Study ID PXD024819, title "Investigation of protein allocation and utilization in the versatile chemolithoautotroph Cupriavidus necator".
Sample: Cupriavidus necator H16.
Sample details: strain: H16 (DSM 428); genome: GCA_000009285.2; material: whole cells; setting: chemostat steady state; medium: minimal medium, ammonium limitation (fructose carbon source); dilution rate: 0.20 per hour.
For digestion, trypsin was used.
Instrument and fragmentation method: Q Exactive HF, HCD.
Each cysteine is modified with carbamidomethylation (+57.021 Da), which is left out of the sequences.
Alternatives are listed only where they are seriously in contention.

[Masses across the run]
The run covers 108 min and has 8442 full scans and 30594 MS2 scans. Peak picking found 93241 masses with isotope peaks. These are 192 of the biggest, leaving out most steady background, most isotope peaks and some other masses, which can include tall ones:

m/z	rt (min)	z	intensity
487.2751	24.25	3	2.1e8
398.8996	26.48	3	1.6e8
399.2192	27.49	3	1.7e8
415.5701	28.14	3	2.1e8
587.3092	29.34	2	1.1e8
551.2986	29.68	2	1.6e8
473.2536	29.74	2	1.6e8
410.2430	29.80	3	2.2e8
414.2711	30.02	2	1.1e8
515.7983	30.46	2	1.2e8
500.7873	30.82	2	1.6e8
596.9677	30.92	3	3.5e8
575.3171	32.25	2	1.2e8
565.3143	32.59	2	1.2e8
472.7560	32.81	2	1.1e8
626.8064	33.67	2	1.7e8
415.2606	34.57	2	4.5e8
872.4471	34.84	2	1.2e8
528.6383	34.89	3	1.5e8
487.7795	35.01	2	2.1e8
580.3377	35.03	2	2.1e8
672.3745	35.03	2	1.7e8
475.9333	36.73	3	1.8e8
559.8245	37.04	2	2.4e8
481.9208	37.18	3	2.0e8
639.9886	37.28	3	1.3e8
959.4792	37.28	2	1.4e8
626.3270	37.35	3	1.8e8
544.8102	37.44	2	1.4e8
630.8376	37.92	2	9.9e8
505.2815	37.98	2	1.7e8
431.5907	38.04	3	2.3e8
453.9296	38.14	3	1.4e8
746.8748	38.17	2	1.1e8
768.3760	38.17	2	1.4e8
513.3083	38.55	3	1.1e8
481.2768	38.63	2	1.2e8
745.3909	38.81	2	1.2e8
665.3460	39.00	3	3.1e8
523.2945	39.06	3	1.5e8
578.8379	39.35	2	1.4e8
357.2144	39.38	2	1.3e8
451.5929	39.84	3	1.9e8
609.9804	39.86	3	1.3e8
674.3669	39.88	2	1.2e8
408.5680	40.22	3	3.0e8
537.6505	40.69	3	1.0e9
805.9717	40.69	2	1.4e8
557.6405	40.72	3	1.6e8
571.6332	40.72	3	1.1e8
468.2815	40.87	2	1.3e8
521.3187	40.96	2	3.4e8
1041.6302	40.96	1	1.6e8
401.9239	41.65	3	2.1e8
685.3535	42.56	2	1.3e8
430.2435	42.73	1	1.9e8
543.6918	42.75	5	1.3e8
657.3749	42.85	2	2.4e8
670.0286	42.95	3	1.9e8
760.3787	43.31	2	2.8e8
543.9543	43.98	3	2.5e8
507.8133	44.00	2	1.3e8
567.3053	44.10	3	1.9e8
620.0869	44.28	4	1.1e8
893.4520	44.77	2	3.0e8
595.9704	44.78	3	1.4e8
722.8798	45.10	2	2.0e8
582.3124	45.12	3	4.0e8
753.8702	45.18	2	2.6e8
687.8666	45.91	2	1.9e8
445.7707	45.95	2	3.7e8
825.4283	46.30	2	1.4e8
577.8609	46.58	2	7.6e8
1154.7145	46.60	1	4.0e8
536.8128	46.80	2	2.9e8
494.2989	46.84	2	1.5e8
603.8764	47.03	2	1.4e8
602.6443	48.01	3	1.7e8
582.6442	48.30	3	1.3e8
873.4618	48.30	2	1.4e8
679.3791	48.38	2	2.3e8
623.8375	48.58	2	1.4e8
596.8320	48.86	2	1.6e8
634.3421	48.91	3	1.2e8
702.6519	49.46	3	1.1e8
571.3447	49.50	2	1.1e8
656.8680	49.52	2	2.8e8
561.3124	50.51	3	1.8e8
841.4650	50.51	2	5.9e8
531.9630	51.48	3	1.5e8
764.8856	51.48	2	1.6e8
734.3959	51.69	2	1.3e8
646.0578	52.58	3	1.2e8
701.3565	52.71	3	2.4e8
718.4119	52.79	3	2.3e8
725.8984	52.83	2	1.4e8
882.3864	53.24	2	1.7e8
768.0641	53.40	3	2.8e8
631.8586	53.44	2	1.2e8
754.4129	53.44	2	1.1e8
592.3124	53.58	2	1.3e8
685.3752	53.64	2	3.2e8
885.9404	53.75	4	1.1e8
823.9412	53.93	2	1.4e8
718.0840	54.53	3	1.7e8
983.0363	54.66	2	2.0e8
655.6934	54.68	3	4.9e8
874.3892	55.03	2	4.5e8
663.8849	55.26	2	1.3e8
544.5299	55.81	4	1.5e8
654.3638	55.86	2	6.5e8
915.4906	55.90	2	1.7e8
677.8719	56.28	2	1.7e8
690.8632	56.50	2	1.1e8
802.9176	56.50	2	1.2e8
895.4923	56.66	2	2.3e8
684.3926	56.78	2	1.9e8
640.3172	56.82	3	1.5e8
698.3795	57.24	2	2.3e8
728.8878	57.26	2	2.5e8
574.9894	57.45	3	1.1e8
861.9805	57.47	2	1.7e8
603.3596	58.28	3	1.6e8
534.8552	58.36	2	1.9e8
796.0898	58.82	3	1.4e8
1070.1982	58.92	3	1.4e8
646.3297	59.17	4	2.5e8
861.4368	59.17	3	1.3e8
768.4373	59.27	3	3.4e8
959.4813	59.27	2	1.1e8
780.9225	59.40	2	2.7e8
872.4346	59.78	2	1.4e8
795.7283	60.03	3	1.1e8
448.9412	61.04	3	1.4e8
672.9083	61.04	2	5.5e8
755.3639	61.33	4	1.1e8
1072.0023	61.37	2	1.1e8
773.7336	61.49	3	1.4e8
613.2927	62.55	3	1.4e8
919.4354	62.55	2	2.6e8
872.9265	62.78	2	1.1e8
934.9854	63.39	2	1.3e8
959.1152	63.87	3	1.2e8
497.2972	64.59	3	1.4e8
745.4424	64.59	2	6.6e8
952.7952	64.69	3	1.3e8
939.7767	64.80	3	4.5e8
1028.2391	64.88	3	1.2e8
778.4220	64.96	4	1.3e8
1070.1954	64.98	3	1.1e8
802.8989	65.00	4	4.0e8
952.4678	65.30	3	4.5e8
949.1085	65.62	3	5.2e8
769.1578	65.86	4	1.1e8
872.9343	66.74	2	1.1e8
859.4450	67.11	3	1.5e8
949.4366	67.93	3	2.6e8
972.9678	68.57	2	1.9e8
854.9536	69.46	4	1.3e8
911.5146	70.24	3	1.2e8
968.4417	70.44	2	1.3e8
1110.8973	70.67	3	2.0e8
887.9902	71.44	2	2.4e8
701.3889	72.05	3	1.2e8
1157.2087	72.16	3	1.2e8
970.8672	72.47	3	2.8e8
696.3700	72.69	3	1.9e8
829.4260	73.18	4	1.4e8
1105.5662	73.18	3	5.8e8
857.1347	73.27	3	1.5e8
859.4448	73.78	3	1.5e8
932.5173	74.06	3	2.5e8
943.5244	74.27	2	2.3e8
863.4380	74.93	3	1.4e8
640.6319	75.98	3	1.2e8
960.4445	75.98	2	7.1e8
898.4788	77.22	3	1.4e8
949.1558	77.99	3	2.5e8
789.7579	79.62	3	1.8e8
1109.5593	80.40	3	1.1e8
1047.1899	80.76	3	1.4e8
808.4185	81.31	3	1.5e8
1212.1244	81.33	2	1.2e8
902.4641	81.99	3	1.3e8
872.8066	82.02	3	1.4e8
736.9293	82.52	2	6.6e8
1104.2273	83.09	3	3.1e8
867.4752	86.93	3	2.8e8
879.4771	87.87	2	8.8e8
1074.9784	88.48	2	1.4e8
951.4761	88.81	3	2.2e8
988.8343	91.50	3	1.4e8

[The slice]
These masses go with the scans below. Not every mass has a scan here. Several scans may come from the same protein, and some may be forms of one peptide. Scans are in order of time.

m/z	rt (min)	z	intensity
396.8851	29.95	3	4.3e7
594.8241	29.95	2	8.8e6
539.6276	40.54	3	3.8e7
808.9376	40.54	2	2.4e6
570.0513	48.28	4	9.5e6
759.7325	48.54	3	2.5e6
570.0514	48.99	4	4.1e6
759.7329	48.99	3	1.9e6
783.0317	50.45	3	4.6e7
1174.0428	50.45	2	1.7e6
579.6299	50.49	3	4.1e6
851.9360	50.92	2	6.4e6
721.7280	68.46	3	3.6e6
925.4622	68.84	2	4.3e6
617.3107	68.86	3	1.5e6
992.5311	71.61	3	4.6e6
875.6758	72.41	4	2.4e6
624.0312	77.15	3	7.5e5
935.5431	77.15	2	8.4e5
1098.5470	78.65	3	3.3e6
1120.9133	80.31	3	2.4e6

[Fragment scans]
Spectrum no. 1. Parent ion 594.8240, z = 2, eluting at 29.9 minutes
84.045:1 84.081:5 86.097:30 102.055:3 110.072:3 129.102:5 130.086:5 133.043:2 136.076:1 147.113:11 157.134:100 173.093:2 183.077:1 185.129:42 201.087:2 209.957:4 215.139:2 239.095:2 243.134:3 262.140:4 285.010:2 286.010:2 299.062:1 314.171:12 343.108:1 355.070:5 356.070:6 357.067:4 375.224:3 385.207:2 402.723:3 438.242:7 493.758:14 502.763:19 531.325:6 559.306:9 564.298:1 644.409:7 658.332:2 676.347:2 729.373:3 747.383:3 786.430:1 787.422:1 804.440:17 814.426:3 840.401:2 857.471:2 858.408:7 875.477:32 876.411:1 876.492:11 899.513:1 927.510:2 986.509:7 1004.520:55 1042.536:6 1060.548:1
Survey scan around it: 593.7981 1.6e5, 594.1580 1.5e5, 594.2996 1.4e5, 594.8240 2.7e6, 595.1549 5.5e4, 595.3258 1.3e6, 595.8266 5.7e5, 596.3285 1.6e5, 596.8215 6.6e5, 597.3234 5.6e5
Marked peaks: y1+ +K = 147.113; y2+ +D = 262.140; y3+ +L = 375.224; y4+ +R = 531.325; y5+ +L = 644.409; y6+ +C = 804.440; y6++ = 402.723; y7+ +A = 875.477; y7++ = 438.242; y8+ +E = 1004.520; y8++ = 502.763; y9++ +I = 559.306; b2+ +AI = 185.129; b3+ +E = 314.171; b4+ +A = 385.207; b7+ +CLR = 814.426; b8+ +L = 927.510; b9+ +D = 1042.536; y1-H2O+ = 129.102; y1-NH3+ = 130.086; y6-H2O+ = 786.430; y7-H2O+ = 857.471; y8-H2O+ = 986.509; y8-H2O++ = 493.758; a2+ = 157.134; a8+ = 899.513; int(EA-CO) = 173.093; int(EA-H2O) = 183.077; int(EA) = 201.087; int(IE-CO) = 215.139; int(IE) = 243.134; imm E-H2O = 84.045; imm K-NH3 = 84.081; imm L/I = 86.097; imm E = 102.055; imm C(cam) = 133.043
Likeliest peptide: AIEACLRLDK, 0.99
From: Phosphoenolpyruvate synthase (ppsA, Q0KA33)

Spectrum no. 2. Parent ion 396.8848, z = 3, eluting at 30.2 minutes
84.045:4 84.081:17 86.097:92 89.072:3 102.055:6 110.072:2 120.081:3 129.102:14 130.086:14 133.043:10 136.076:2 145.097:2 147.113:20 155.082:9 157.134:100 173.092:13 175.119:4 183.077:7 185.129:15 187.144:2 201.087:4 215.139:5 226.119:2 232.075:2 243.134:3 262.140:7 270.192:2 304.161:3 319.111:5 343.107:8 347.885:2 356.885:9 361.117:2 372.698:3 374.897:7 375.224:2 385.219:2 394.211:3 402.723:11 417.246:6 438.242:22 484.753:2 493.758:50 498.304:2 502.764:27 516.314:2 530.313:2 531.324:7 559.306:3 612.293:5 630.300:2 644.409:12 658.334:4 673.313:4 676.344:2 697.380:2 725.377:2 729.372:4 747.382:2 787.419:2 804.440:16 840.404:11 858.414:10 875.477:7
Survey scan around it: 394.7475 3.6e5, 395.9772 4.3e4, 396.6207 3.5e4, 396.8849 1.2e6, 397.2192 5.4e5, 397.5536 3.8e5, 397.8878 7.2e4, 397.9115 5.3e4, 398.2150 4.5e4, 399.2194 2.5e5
Same neutral mass as scan 1, at another charge and at about the same time. Recurring here: scan 1's y4+, y5+, y6+, y6++, y7+, y7++, y8++ and y9++.
Marked peaks: y1+ +K = 147.113; y2+ +D = 262.140; y3+ +L = 375.224; y4+ +R = 531.324; y5+ +L = 644.409; y6+ +C = 804.440; y6++ = 402.723; y7+ +A = 875.477; y7++ = 438.242; y8++ +E = 502.764; y9++ +I = 559.306; b2+ +AI = 185.129; y1-H2O+ = 129.102; y1-NH3+ = 130.086; y6-NH3+ = 787.419; y6-NH3++ = 394.211; y8-H2O++ = 493.758; a2+ = 157.134; int(EA-CO) = 173.092; int(EA-H2O) = 183.077; int(EA) = 201.087; int(IE-CO) = 215.139; int(AC) = 232.075; int(IE) = 243.134; int(LR) = 270.192; int(EAC-H2O) = 343.107; int(EAC) = 361.117; int(RLD) = 385.219; int(LRLD) = 498.304; imm E-H2O = 84.045; imm K-NH3 = 84.081; imm L/I = 86.097; imm E = 102.055; imm C(cam) = 133.043
Likeliest peptide: AIEACLRLDK, 0.99
From: Phosphoenolpyruvate synthase (ppsA, Q0KA33)

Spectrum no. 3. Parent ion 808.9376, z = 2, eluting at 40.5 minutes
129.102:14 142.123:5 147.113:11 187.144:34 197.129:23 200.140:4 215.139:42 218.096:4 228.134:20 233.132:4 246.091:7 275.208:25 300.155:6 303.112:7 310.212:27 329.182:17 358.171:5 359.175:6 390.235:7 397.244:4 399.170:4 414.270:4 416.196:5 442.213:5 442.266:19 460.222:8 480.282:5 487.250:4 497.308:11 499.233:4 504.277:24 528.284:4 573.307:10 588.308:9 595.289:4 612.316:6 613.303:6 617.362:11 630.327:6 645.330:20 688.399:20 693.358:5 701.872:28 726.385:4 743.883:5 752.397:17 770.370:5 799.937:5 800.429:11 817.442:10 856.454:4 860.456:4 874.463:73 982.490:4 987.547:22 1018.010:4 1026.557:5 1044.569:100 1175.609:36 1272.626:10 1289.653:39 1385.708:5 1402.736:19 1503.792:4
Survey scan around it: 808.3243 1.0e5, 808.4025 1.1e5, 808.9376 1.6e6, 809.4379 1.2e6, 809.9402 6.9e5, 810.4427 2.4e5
Marked peaks: y1+ +K = 147.113; y2+ +K = 275.208; y3+ +D = 390.235; y4+ +N = 504.277; y5+ +I = 617.362; y6+ +A = 688.399; y7+ +E = 817.442; y8+ +G = 874.463; y9+ +L = 987.547; y10+ +G = 1044.569; y11+ +M = 1175.609; y11++ = 588.308; y12+ +N = 1289.653; y12++ = 645.330; y13+ +L = 1402.736; y13++ = 701.872; y14+ +T = 1503.792; y14++ = 752.397; b2+ +IT = 215.139; b4+ +LN = 442.266; b5+ +M = 573.307; b6+ +G = 630.327; b8+ +LG = 800.429; y1-H2O+ = 129.102; y4-NH3+ = 487.250; y8-H2O+ = 856.454; y10-H2O+ = 1026.557; y12-NH3+ = 1272.626; y13-NH3+ = 1385.708; y13-NH3++ = 693.358; y14-NH3++ = 743.883; b2-H2O+ = 197.129; b3-H2O+ = 310.212; b6-H2O+ = 612.316; b6-NH3+ = 613.303; b7-NH3+ = 726.385; a2+ = 187.144; a4+ = 414.270; precursor-H2O++ = 799.937; int(LN-CO) = 200.140; int(NM-CO) = 218.096; int(LN) = 228.134; int(NM) = 246.091; int(LGE) = 300.155; int(NMG) = 303.112; int(TLN) = 329.182; int(NDK) = 358.171; int(LNM) = 359.175; int(LNMG) = 416.196; int(TLNM) = 460.222
Likeliest peptide: ITLNMGLGEAINDKK, 0.99
From: Large ribosomal subunit protein uL5 (rplE, Q0K631)

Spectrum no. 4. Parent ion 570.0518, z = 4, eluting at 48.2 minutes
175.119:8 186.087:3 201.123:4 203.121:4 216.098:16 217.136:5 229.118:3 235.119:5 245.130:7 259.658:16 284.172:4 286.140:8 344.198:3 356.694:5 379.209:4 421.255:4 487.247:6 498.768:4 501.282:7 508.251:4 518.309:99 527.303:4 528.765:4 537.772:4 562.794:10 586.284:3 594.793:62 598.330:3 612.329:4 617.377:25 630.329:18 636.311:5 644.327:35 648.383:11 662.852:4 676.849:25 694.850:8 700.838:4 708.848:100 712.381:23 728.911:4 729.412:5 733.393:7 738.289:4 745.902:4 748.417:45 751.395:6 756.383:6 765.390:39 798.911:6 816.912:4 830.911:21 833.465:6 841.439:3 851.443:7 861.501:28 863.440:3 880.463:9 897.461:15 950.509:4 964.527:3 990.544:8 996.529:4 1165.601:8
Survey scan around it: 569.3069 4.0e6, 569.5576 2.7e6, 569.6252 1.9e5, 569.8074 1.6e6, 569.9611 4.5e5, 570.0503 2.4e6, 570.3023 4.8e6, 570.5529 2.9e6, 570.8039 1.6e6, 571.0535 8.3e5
Marked peaks: y1+ +R = 175.119; y3+ +FV = 421.255; y4+ +P = 518.309; y4++ = 259.658; y5+ +V = 617.377; y6+ +M = 748.417; y7+ +I = 861.501; y8+ +E = 990.544; b4+ = 527.303; b8++ = 487.247; b9++ +T = 537.772; b10++ +N = 594.793; b11++ +V = 644.327; b12++ +E = 708.848; b13++ +I = 765.390; b14++ +M = 830.911; y4-NH3+ = 501.282; b9-H2O++ = 528.765; b10-NH3++ = 586.284; b13-H2O++ = 756.383; int(VE-CO) = 201.123; int(TN) = 216.098; int(IM-CO) = 217.136; int(VE) = 229.118; int(IM) = 245.130; int(IMV) = 344.198
Likeliest peptide: RVRDEM(ox)GLTNVEIMVPFVR, 0.99
From: Phosphoenolpyruvate synthase (ppsA, Q0KA33)

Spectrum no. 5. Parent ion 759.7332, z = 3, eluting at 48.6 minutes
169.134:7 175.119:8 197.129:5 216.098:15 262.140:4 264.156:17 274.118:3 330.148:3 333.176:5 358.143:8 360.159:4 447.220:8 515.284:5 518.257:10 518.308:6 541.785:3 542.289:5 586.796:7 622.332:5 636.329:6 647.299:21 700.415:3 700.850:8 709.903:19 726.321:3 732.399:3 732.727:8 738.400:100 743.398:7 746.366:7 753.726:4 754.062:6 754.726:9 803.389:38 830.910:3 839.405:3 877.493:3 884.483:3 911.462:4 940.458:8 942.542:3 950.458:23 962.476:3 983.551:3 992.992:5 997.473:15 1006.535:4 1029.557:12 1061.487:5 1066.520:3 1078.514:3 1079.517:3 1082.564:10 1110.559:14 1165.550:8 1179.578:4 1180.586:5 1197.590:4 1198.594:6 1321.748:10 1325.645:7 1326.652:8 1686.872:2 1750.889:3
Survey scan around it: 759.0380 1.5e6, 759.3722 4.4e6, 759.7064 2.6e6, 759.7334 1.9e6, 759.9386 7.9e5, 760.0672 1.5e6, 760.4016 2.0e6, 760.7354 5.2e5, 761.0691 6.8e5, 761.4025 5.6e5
Same neutral mass as scan 4, in a different charge state and at about the same time. A modification may sit on another residue here, which would move the fragments between the two sites. Shared peaks include scan 4's b14++, y1+ and y4+.
Marked peaks: y1+ +R = 175.119; y4+ +PFV = 518.308; y7+ +IM(ox)V = 877.493; y8+ +E = 1006.535; y15+ = 1750.889; b4++ = 264.156; b10++ = 586.796; b11++ +V = 636.329; b12++ +E = 700.850; b14++ +IM(ox) = 830.910; y6-CH4SO+ = 700.415; y8-CH4SO+ = 942.542; b8-NH3+ = 940.458; precursor-CH4SO+++ = 738.400; precursor-H2O+++ = 753.726; precursor-NH3+++ = 754.062
Likeliest peptide: RVRDEMGLTNVEIM(ox)VPFVR, 0.90
From: Phosphoenolpyruvate synthase (ppsA, Q0KA33)
Probable second peptide in the scan: GSFYDRLTGISQFGVEANADK (3+), giving y2+ = 262.140; y3+ = 333.176; y4+ = 447.220; y5+ = 518.257; y6+ = 647.299; b6+ = 726.321; y7+ = 746.366; y8+ = 803.389; b7+ = 839.405; y9+ = 950.458; b9+ = 997.473; y10+ = 1078.514; b10+ = 1110.559; y11+ = 1165.550; b11+ = 1197.590; b12+ = 1325.645

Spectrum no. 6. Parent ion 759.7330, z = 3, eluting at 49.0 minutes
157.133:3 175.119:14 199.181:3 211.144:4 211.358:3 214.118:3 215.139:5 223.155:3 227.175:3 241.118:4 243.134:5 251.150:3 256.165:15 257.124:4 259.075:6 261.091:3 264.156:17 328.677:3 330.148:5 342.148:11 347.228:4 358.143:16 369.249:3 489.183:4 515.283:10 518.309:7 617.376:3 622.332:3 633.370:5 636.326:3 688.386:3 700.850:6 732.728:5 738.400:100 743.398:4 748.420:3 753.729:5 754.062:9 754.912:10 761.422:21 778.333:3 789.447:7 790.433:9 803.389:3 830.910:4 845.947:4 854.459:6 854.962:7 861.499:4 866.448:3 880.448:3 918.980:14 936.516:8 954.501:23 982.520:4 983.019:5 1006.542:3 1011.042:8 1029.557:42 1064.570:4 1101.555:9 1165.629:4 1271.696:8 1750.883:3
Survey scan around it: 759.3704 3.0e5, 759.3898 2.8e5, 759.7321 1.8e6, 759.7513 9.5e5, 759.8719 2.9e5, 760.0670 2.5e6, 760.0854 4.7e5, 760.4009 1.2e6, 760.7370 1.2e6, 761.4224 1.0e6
The same precursor as scan 5 and at about the same time. Recurring here: that scan's b4++, b11++, b12++, b14++, y1+, y4+, y8+ and y15+.
Marked peaks: y1+ +R = 175.119; y4+ +PFV = 518.309; y5+ +V = 617.376; y8+ +EIM(ox) = 1006.542; y15+ = 1750.883; b4++ = 264.156; b5++ +E = 328.677; b11++ = 636.326; b12++ +E = 700.850; b14++ +IM(ox) = 830.910; b15++ +V = 880.448; precursor-CH4SO+++ = 738.400; precursor-H2O+++ = 753.729; precursor-NH3+++ = 754.062
Likeliest peptide: RVRDEMGLTNVEIM(ox)VPFVR, 0.85
From: Phosphoenolpyruvate synthase (ppsA, Q0KA33)

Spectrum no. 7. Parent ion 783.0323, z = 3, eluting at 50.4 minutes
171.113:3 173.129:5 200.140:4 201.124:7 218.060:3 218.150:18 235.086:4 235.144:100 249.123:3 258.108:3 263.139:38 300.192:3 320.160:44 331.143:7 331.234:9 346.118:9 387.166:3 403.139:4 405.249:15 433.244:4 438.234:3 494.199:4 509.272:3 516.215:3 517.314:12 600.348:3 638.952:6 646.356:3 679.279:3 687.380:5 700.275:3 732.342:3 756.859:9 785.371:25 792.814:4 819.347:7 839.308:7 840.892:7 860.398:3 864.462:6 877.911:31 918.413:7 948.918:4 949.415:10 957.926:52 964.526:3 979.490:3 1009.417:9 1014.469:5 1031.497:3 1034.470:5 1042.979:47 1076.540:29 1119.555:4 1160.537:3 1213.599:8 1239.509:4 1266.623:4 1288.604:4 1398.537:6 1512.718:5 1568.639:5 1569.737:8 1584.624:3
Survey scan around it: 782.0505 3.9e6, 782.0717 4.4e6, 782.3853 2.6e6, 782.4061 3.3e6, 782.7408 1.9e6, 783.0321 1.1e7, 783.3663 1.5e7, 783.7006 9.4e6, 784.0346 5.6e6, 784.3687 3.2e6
Marked peaks: y2+ +AK = 218.150; y3+ +L = 331.234; y4+ +W = 517.314; y5+ +E = 646.356; y7+ +FA = 864.462; y8+ +D = 979.490; y9+ +P = 1076.540; y10+ +H = 1213.599; y13+ +PSD = 1512.718; y13++ = 756.859; y14+ +G = 1569.737; y14++ = 785.371; y16++ +GQ = 877.911; y17++ +C = 957.926; y18++ +I = 1014.469; y19++ +G = 1042.979; b2+ +YV = 263.139; b3+ +G = 320.160; b4+ +I = 433.244; y2-H2O+ = 200.140; y2-NH3+ = 201.124; y15-NH3++ = 840.892; y17-H2O++ = 948.918; y17-NH3++ = 949.415; y19-NH3++ = 1034.470; a2+ = 235.144; a4+ = 405.249; int(GI) = 171.113; int(CG) = 218.060; int(GIC) = 331.143; int(CGQ) = 346.118; int(AEW) = 387.166; int(CGQG) = 403.139
Likeliest peptide: YVGICGQGPSDHPDFAEWLAK, 0.99
From: Phosphoenolpyruvate synthase (ppsA, Q0KA33)

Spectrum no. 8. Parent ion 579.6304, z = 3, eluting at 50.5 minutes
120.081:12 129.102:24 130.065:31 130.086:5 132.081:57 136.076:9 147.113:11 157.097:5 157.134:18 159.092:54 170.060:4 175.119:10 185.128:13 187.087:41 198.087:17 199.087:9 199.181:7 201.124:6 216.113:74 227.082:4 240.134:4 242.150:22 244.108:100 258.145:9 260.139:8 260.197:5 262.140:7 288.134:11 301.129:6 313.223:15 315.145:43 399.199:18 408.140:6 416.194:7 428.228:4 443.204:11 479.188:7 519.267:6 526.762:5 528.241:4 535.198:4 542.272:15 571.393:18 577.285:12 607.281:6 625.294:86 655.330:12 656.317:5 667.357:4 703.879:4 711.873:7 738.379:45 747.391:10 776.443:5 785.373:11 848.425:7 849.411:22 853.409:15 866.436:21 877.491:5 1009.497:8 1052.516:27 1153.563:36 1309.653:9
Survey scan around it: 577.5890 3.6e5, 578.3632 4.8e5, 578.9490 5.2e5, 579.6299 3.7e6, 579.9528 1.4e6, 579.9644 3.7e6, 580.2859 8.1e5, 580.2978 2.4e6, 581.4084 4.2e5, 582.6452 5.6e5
Marked peaks: y1+ +K = 147.113; y2+ +D = 262.140; y3+ +H = 399.199; y4+ +E = 528.241; y5+ +P = 625.294; y6+ +L = 738.379; y7+ +Q = 866.436; y8+ +W = 1052.516; y8++ = 526.762; y9+ +T = 1153.563; y9++ = 577.285; y11+ +GV = 1309.653; y11++ = 655.330; y12++ +L = 711.873; y13++ +A = 747.391; b2+ +GW = 244.108; b3+ +A = 315.145; b4+ +L = 428.228; y1-H2O+ = 129.102; y1-NH3+ = 130.086; y5-H2O+ = 607.281; y7-H2O+ = 848.425; y7-NH3+ = 849.411; b7-H2O+ = 667.357; a2+ = 216.113; int(GV) = 157.097; int(AL-CO) = 157.134; int(AL) = 185.128; int(VT) = 201.124; int(GVT-H2O) = 240.134; int(QL) = 242.150; int(GVT) = 258.145; int(TW-CO) = 260.139; int(TW) = 288.134; int(TWQ) = 416.194; int(PEHD) = 479.188; imm W = 159.092
Likeliest peptide: GWALGVTWQLPEHDK, 0.99
From: ATP-dependent zinc metalloprotease FtsH (ftsH, Q0K8Y5)

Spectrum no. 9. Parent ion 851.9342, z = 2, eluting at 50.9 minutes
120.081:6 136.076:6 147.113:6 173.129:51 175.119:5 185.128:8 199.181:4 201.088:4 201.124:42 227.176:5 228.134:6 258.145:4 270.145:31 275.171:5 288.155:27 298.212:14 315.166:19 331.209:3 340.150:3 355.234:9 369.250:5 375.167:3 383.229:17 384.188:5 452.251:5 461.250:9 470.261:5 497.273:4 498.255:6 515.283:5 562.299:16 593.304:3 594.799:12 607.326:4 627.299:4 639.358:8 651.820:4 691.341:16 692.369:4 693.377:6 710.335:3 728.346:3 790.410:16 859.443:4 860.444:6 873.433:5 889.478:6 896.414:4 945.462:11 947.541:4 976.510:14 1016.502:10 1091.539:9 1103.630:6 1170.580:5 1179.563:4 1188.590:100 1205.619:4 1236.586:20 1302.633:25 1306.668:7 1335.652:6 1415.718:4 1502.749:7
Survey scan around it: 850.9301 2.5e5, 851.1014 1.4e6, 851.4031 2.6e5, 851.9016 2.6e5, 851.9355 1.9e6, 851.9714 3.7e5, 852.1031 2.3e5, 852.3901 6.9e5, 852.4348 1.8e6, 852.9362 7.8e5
Marked peaks: y1+ +K = 147.113; y2+ +Q = 275.171; y3+ +W = 461.250; y4+ +T = 562.299; y5+ +E = 691.341; y6+ +V = 790.410; y7+ +V = 889.478; y8+ +S = 976.510; y9+ +D = 1091.539; y10+ +P = 1188.590; y10++ = 594.799; y11+ +N = 1302.633; y11++ = 651.820; y12+ +L = 1415.718; y13+ +S = 1502.749; b2+ +SI = 201.124; b3+ +S = 288.155; b5+ +LN = 515.283; y2-NH3+ = 258.145; y10-H2O+ = 1170.580; b3-H2O+ = 270.145; b4-H2O+ = 383.229; b5-H2O+ = 497.273; b5-NH3+ = 498.255; b7-NH3+ = 710.335; a2+ = 173.129; int(LN) = 228.134; int(SLN) = 315.166; int(PDSVVE) = 627.299
Likeliest peptide: SISLNPDSVVETWQK, 0.99
From: Phosphoenolpyruvate synthase (ppsA, Q0KA33)
Probable second peptide in the scan: ILAAVGYAGVDDLDVGR (2+), giving y1+ = 175.119; b2+ = 227.176; b3+ = 298.212; y3+ = 331.209; b4+ = 369.250; y9+ = 945.462; y10+ = 1016.502; y11+ = 1179.563; y12+ = 1236.586; y13+ = 1335.652

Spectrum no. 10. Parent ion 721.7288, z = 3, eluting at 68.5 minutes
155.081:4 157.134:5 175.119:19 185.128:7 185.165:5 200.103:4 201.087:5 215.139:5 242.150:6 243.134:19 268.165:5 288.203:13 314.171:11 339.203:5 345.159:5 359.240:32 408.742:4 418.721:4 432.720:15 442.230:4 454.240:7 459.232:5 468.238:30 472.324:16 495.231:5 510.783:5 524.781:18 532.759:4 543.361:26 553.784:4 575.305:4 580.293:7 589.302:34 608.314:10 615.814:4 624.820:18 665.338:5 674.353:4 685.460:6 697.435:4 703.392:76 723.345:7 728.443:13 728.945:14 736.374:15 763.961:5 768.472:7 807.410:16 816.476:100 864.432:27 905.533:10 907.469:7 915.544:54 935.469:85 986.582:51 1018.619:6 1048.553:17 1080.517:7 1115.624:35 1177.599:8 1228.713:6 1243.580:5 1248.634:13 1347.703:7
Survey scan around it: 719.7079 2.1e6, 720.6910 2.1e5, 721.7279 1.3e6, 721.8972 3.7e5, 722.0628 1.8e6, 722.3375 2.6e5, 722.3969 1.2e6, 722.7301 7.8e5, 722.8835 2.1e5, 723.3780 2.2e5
Marked peaks: y1+ +R = 175.119; y2+ +L = 288.203; y3+ +A = 359.240; y4+ +L = 472.324; y5+ +A = 543.361; y6+ +C = 703.392; y7+ +I = 816.476; y7++ = 408.742; y8+ +V = 915.544; y9+ +A = 986.582; y10+ +E = 1115.624; y11+ +L = 1228.713; b6+ = 495.231; b7+ +L = 608.314; b8+ +G = 665.338; b9+ +A = 736.374; b10+ +A = 807.410; b11+ +G = 864.432; b11++ = 432.720; b12+ +A = 935.469; b12++ = 468.238; b13+ +L = 1048.553; b13++ = 524.781; b14+ +E = 1177.599; b14++ = 589.302; b15+ +A = 1248.634; b15++ = 624.820; b16+ +V = 1347.703; b16++ = 674.353; b12-H2O++ = 459.232; b14-H2O++ = 580.293; b15-H2O++ = 615.814; a12+ = 907.469; int(AL-CO) = 157.134; int(AL) = 185.128; int(GAA) = 200.103; int(EA) = 201.087; int(LE-CO) = 215.139; int(ALG) = 242.150; int(LE) = 243.134; int(ALE) = 314.171; int(ICA) = 345.159
Likeliest peptide: GATGHALGAAGALEAVICALALR, 0.99
From: 3-Oxoacyl-[acyl-carrier-protein] synthase (fabB, Q0K0M2)

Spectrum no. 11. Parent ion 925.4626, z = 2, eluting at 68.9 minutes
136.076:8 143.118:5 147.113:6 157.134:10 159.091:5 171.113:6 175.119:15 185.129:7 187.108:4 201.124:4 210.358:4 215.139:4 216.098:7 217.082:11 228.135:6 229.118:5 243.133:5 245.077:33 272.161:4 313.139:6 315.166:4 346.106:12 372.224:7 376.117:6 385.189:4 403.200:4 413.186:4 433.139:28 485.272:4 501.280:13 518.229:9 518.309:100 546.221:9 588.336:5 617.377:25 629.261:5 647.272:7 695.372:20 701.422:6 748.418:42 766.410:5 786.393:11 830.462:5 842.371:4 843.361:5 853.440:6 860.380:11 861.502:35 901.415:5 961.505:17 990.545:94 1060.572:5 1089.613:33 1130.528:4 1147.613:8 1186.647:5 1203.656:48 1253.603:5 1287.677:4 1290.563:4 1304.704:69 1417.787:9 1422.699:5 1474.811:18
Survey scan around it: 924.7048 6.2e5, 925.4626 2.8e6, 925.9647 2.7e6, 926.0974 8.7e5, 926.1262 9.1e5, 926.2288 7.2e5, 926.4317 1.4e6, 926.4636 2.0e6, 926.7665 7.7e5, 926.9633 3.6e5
Relative to scan 6, the neutral mass is about 427.27 Da lighter. Shared peaks include that scan's y1+, y4+ and y5+.
Marked peaks: y1+ +R = 175.119; y4+ +PFV = 518.309; y5+ +V = 617.377; y6+ +M = 748.418; y7+ +I = 861.502; y8+ +E = 990.545; y9+ +V = 1089.613; y10+ +N = 1203.656; y11+ +T = 1304.704; y12+ +L = 1417.787; y13+ +G = 1474.811; b2+ +DE = 245.077; b3+ +M = 376.117; b4+ +G = 433.139; b5+ +L = 546.221; b6+ +T = 647.272; b8+ +NV = 860.380; y4-NH3+ = 501.280; y11-NH3+ = 1287.677; b6-H2O+ = 629.261; b8-H2O+ = 842.371; b8-NH3+ = 843.361; a2+ = 217.082; a5+ = 518.229; int(GL-CO) = 143.118; int(GL) = 171.113; int(VE-CO) = 201.124; int(LT) = 215.139; int(TN) = 216.098; int(VE) = 229.118; int(EI) = 243.133; int(GLT) = 272.161; int(TNV) = 315.166; int(MGLT) = 403.200
Likeliest peptide: DEMGLTNVEIMVPFVR, 0.99
From: Phosphoenolpyruvate synthase (ppsA, Q0KA33)

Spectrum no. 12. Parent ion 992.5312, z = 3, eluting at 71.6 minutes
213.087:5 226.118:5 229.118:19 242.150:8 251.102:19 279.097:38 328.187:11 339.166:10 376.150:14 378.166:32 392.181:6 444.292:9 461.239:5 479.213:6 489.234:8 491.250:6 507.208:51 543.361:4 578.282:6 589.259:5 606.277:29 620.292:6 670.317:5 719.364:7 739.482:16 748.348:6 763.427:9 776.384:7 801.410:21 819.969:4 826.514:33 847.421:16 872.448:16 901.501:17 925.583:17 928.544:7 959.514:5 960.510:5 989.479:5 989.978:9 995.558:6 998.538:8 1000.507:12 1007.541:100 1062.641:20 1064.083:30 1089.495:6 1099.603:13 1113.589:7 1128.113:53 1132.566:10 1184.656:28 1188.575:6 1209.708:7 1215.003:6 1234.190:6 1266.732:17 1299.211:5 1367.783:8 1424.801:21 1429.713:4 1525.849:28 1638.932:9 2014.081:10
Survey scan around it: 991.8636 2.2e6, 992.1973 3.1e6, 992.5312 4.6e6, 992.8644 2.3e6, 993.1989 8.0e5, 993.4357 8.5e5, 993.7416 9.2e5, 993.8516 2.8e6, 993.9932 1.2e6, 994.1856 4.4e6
Marked peaks: y4+ = 444.292; y5+ +V = 543.361; y7+ +PV = 739.482; y8+ +S = 826.514; y9+ +V = 925.583; y10+ +H = 1062.641; y11+ +F = 1209.708; y12+ +G = 1266.732; y13+ +T = 1367.783; y14+ +G = 1424.801; y15+ +T = 1525.849; y15++ = 763.427; y16+ +I = 1638.932; y16++ = 819.969; y17++ +Y = 901.501; y19+ +PD = 2014.081; y19++ = 1007.541; y20++ +L = 1064.083; y21++ +A = 1099.603; y22++ +G = 1128.113; y23++ +L = 1184.656; y24++ +V = 1234.190; b2+ +DY = 279.097; b3+ +V = 378.166; b4+ +E = 507.208; b5+ +V = 606.277; b6+ +L = 719.364; b7+ +G = 776.384; b8+ +A = 847.421; b9+ +L = 960.510; y19-H2O++ = 998.538; a2+ = 251.102; a4+ = 479.213; a5+ = 578.282; int(PD) = 213.087; int(VE) = 229.118; int(LGA) = 242.150; int(VEV) = 328.187; int(PDY) = 376.150; int(YVE) = 392.181; int(LPDY) = 489.234; int(YVEV) = 491.250
Likeliest peptide: DYVEVLGALPDYITGTGFHVSPVVGLVR selected as M+2, 0.99
From: CoA pyrophosphatase (H16_A0898, Q0KD77)

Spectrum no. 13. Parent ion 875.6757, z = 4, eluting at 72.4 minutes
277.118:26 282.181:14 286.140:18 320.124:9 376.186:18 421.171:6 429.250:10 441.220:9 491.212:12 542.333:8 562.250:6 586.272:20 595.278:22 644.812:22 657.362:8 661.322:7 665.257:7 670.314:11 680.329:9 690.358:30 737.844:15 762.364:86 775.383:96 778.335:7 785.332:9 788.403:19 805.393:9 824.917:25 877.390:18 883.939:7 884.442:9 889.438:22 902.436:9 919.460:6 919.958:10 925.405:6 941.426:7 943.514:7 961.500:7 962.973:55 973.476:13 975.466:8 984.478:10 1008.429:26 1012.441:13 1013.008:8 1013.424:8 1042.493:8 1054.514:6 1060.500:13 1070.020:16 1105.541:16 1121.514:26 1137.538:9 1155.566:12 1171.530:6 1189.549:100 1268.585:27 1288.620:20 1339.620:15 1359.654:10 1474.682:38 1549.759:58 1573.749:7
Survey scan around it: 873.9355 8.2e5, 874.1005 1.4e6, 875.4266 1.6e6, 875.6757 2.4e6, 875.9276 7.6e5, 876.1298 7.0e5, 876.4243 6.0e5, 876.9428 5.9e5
Marked peaks: y3+ +HER = 441.220; y6+ +PSH = 762.364; y7+ +D = 877.390; y8+ +M = 1008.429; y9+ +L = 1121.514; y10+ +F = 1268.585; y11+ +A = 1339.620; y11++ = 670.314; y13+ +PL = 1549.759; y13++ = 775.383; y14++ +V = 824.917; y15++ +E = 889.438; y16++ +F = 962.973; y18++ +DV = 1070.020; y19++ +A = 1105.541; b3+ +DGF = 320.124; b4+ +T = 421.171; b6+ +LR = 690.358; b8+ +PD = 902.436; b9+ +A = 973.476; b10+ +S = 1060.500; b11+ +E = 1189.549; b11++ = 595.278; b12+ +V = 1288.620; b12++ = 644.812; b13+ +A = 1359.654; b13++ = 680.329; b14+ +D = 1474.682; b14++ = 737.844; b15+ +V = 1573.749; b10-H2O+ = 1042.493; b11-H2O+ = 1171.530; b11-H2O++ = 586.272; int(FE) = 277.118; int(PLA) = 282.181; int(VAD) = 286.140; int(VFE) = 376.186; int(PLAF) = 429.250; int(DVFE) = 491.212; int(PLAFL) = 542.333
Likeliest peptide: DGFTLRPDASEVADVFEVPLAFLMDPSHHER selected as M+2, 0.99
From: CoA pyrophosphatase (H16_A0898, Q0KD77)

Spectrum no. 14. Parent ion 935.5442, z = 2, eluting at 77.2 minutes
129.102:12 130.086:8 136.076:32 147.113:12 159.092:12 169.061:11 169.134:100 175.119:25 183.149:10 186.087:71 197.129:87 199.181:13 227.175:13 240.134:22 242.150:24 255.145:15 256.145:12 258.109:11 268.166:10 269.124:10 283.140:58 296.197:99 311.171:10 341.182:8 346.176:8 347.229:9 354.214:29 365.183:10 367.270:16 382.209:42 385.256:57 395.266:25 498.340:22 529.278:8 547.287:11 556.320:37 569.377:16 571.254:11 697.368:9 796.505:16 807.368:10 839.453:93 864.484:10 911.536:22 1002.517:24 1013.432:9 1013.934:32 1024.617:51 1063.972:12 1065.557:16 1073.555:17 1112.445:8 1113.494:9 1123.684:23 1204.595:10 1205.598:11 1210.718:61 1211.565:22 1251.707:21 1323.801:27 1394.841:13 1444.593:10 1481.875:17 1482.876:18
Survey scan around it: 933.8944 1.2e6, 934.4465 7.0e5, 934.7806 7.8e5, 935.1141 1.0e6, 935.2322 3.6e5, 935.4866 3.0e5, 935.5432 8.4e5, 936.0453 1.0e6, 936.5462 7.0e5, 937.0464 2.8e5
Marked peaks: y1+ +R = 175.119; y3+ +PL = 385.256; y4+ +L = 498.340; y5+ +A = 569.377; y7+ +NI = 796.505; y8+ +D = 911.536; y9+ +I = 1024.617; y10+ +V = 1123.684; y11+ +S = 1210.718; y12+ +L = 1323.801; y13+ +A = 1394.841; y14+ +S = 1481.875; b3+ +GAL = 242.150; b6+ +FSA = 547.287; b6-H2O+ = 529.278; int(IALP) = 395.266; y14+ M+1 = 1482.876
Likeliest peptide: GALFSALSVIDNIALPLR, 0.99
From: ABC transporter ATP-binding protein (H16_A0133, Q0KFD6)

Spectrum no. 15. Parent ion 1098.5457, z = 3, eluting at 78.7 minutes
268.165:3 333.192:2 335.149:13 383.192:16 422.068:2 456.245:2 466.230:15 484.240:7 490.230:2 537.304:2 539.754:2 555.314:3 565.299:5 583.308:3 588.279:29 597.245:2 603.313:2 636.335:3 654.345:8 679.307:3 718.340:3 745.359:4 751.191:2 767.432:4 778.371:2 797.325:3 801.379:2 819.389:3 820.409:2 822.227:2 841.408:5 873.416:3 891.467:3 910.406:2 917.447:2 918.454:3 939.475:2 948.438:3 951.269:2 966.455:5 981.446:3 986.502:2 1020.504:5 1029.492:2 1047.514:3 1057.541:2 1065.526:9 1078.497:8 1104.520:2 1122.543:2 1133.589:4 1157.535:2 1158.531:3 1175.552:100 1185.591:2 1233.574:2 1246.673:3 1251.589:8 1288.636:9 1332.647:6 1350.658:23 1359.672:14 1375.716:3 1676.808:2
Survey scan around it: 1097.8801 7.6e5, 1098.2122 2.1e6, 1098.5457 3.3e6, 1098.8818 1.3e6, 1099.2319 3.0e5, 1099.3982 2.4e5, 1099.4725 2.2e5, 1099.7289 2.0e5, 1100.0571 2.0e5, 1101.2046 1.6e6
Marked peaks: y2+ +CR = 335.149; y4+ +FD = 597.245; y6+ +AE = 797.325; y7+ +L = 910.406; y8+ +A = 981.446; y9+ +P = 1078.497; y9++ = 539.754; y10+ +P = 1175.552; y10++ = 588.279; y11+ +L = 1288.636; y12+ +A = 1359.672; b5+ = 490.230; b6+ +L = 603.313; b7+ +D = 718.340; b8+ +T = 819.389; b9+ +F = 966.455; b10+ +V = 1065.526; b11+ +G = 1122.543; b12+ +E = 1251.589; b13+ +V = 1350.658; y10-H2O+ = 1157.535; y10-NH3+ = 1158.531; b8-H2O+ = 801.379; b9-H2O+ = 948.438; b10-H2O+ = 1047.514; b12-H2O+ = 1233.574; b13-H2O+ = 1332.647; int(PGL) = 268.165; int(GEVP) = 383.192; int(PGLDT) = 484.240; int(PGLDTV) = 583.308
Likeliest peptide: FGGVELDTFVGEVPGLDTVALPPALAEFDCR selected as M+2, 0.99
From: 3-Oxoacyl-[acyl-carrier-protein] synthase (fabB, Q0K0M2)

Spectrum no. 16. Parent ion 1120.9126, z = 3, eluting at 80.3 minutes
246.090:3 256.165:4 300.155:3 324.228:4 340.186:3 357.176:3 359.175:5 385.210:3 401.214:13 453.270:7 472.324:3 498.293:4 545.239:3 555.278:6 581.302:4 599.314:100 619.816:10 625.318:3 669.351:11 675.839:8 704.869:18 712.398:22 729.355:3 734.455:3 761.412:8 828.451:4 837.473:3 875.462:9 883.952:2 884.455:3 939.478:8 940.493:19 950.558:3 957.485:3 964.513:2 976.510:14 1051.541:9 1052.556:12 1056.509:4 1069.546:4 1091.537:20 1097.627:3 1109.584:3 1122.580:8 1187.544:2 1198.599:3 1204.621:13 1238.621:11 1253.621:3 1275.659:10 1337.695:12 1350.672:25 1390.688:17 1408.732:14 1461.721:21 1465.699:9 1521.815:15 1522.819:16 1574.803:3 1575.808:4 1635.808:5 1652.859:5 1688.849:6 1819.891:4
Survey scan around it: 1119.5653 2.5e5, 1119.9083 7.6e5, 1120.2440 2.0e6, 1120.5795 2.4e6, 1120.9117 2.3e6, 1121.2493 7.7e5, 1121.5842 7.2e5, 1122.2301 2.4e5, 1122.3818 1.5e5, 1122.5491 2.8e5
Marked peaks: y4+ = 472.324; y6+ +YV = 734.455; y8+ +DD = 964.513; y9+ +S = 1051.541; y10+ +A = 1122.580; y11+ +M = 1253.621; y12+ +P = 1350.672; y12++ = 675.839; y13+ +D = 1465.699; y15+ +GL = 1635.808; b3+ +ALA = 256.165; b5+ +LE = 498.293; b8+ +PEL = 837.473; b9+ +L = 950.558; b10+ +F = 1097.627
Likeliest peptide: ALALEPELLFLDEPTAGLDPMASDDYVALIR selected as M+2, 0.98
From: ABC transporter ATP-binding protein (H16_A0133, Q0KFD6)

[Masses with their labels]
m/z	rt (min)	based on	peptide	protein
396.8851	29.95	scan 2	AIEACLRLDK	ppsA
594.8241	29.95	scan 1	AIEACLRLDK	ppsA
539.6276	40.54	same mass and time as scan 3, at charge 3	ITLNMGLGEAINDKK	rplE
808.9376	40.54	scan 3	ITLNMGLGEAINDKK	rplE
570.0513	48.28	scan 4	RVRDEM(ox)GLTNVEIMVPFVR	ppsA
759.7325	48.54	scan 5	RVRDEMGLTNVEIM(ox)VPFVR	ppsA
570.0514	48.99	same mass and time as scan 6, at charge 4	RVRDEMGLTNVEIM(ox)VPFVR	ppsA
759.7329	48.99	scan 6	RVRDEMGLTNVEIM(ox)VPFVR	ppsA
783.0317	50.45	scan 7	YVGICGQGPSDHPDFAEWLAK	ppsA
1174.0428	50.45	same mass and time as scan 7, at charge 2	YVGICGQGPSDHPDFAEWLAK	ppsA
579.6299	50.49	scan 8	GWALGVTWQLPEHDK	ftsH
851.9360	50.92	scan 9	SISLNPDSVVETWQK	ppsA
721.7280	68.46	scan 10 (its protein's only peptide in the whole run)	GATGHALGAAGALEAVICALALR	fabB (rests on one peptide)
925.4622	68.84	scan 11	DEMGLTNVEIMVPFVR	ppsA
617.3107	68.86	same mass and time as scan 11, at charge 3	DEMGLTNVEIMVPFVR	ppsA
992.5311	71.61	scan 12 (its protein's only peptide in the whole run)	DYVEVLGALPDYITGTGFHVSPVVGLVR selected as M+2	CoA pyrophosphatase (Q0KD77) (rests on one peptide)
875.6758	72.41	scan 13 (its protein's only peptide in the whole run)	DGFTLRPDASEVADVFEVPLAFLMDPSHHER selected as M+2	CoA pyrophosphatase (Q0KD77) (rests on one peptide)
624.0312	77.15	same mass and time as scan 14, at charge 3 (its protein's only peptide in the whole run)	GALFSALSVIDNIALPLR	ABC transporter ATP-binding protein (Q0KFD6) (rests on one peptide)
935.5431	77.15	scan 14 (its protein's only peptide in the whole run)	GALFSALSVIDNIALPLR	ABC transporter ATP-binding protein (Q0KFD6) (rests on one peptide)
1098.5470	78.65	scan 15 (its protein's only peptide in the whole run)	FGGVELDTFVGEVPGLDTVALPPALAEFDCR selected as M+2	fabB (rests on one peptide)
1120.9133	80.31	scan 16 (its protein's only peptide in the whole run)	ALALEPELLFLDEPTAGLDPMASDDYVALIR selected as M+2	ABC transporter ATP-binding protein (Q0KFD6) (rests on one peptide)

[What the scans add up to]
- Scans 1, 2, 4, 5, 6, 7, 9 and 11: 5 peptides of Phosphoenolpyruvate synthase (ppsA, Q0KA33). These scans cover residues 634-652, 742-772 and 777-791 of its 794 residues.
- Scans 10 and 15: 2 peptides of 3-Oxoacyl-[acyl-carrier-protein] synthase (fabB, Q0K0M2). These scans cover residues 38-68 and 321-343 of its 400 residues.
- Scans 12 and 13: 2 peptides of CoA pyrophosphatase (H16_A0898, Q0KD77). These scans cover residues 124-182 of its 226 residues.
- Scans 14 and 16: 2 peptides of ABC transporter ATP-binding protein (H16_A0133, Q0KFD6). These scans cover residues 107-124 and 172-202 of its 284 residues.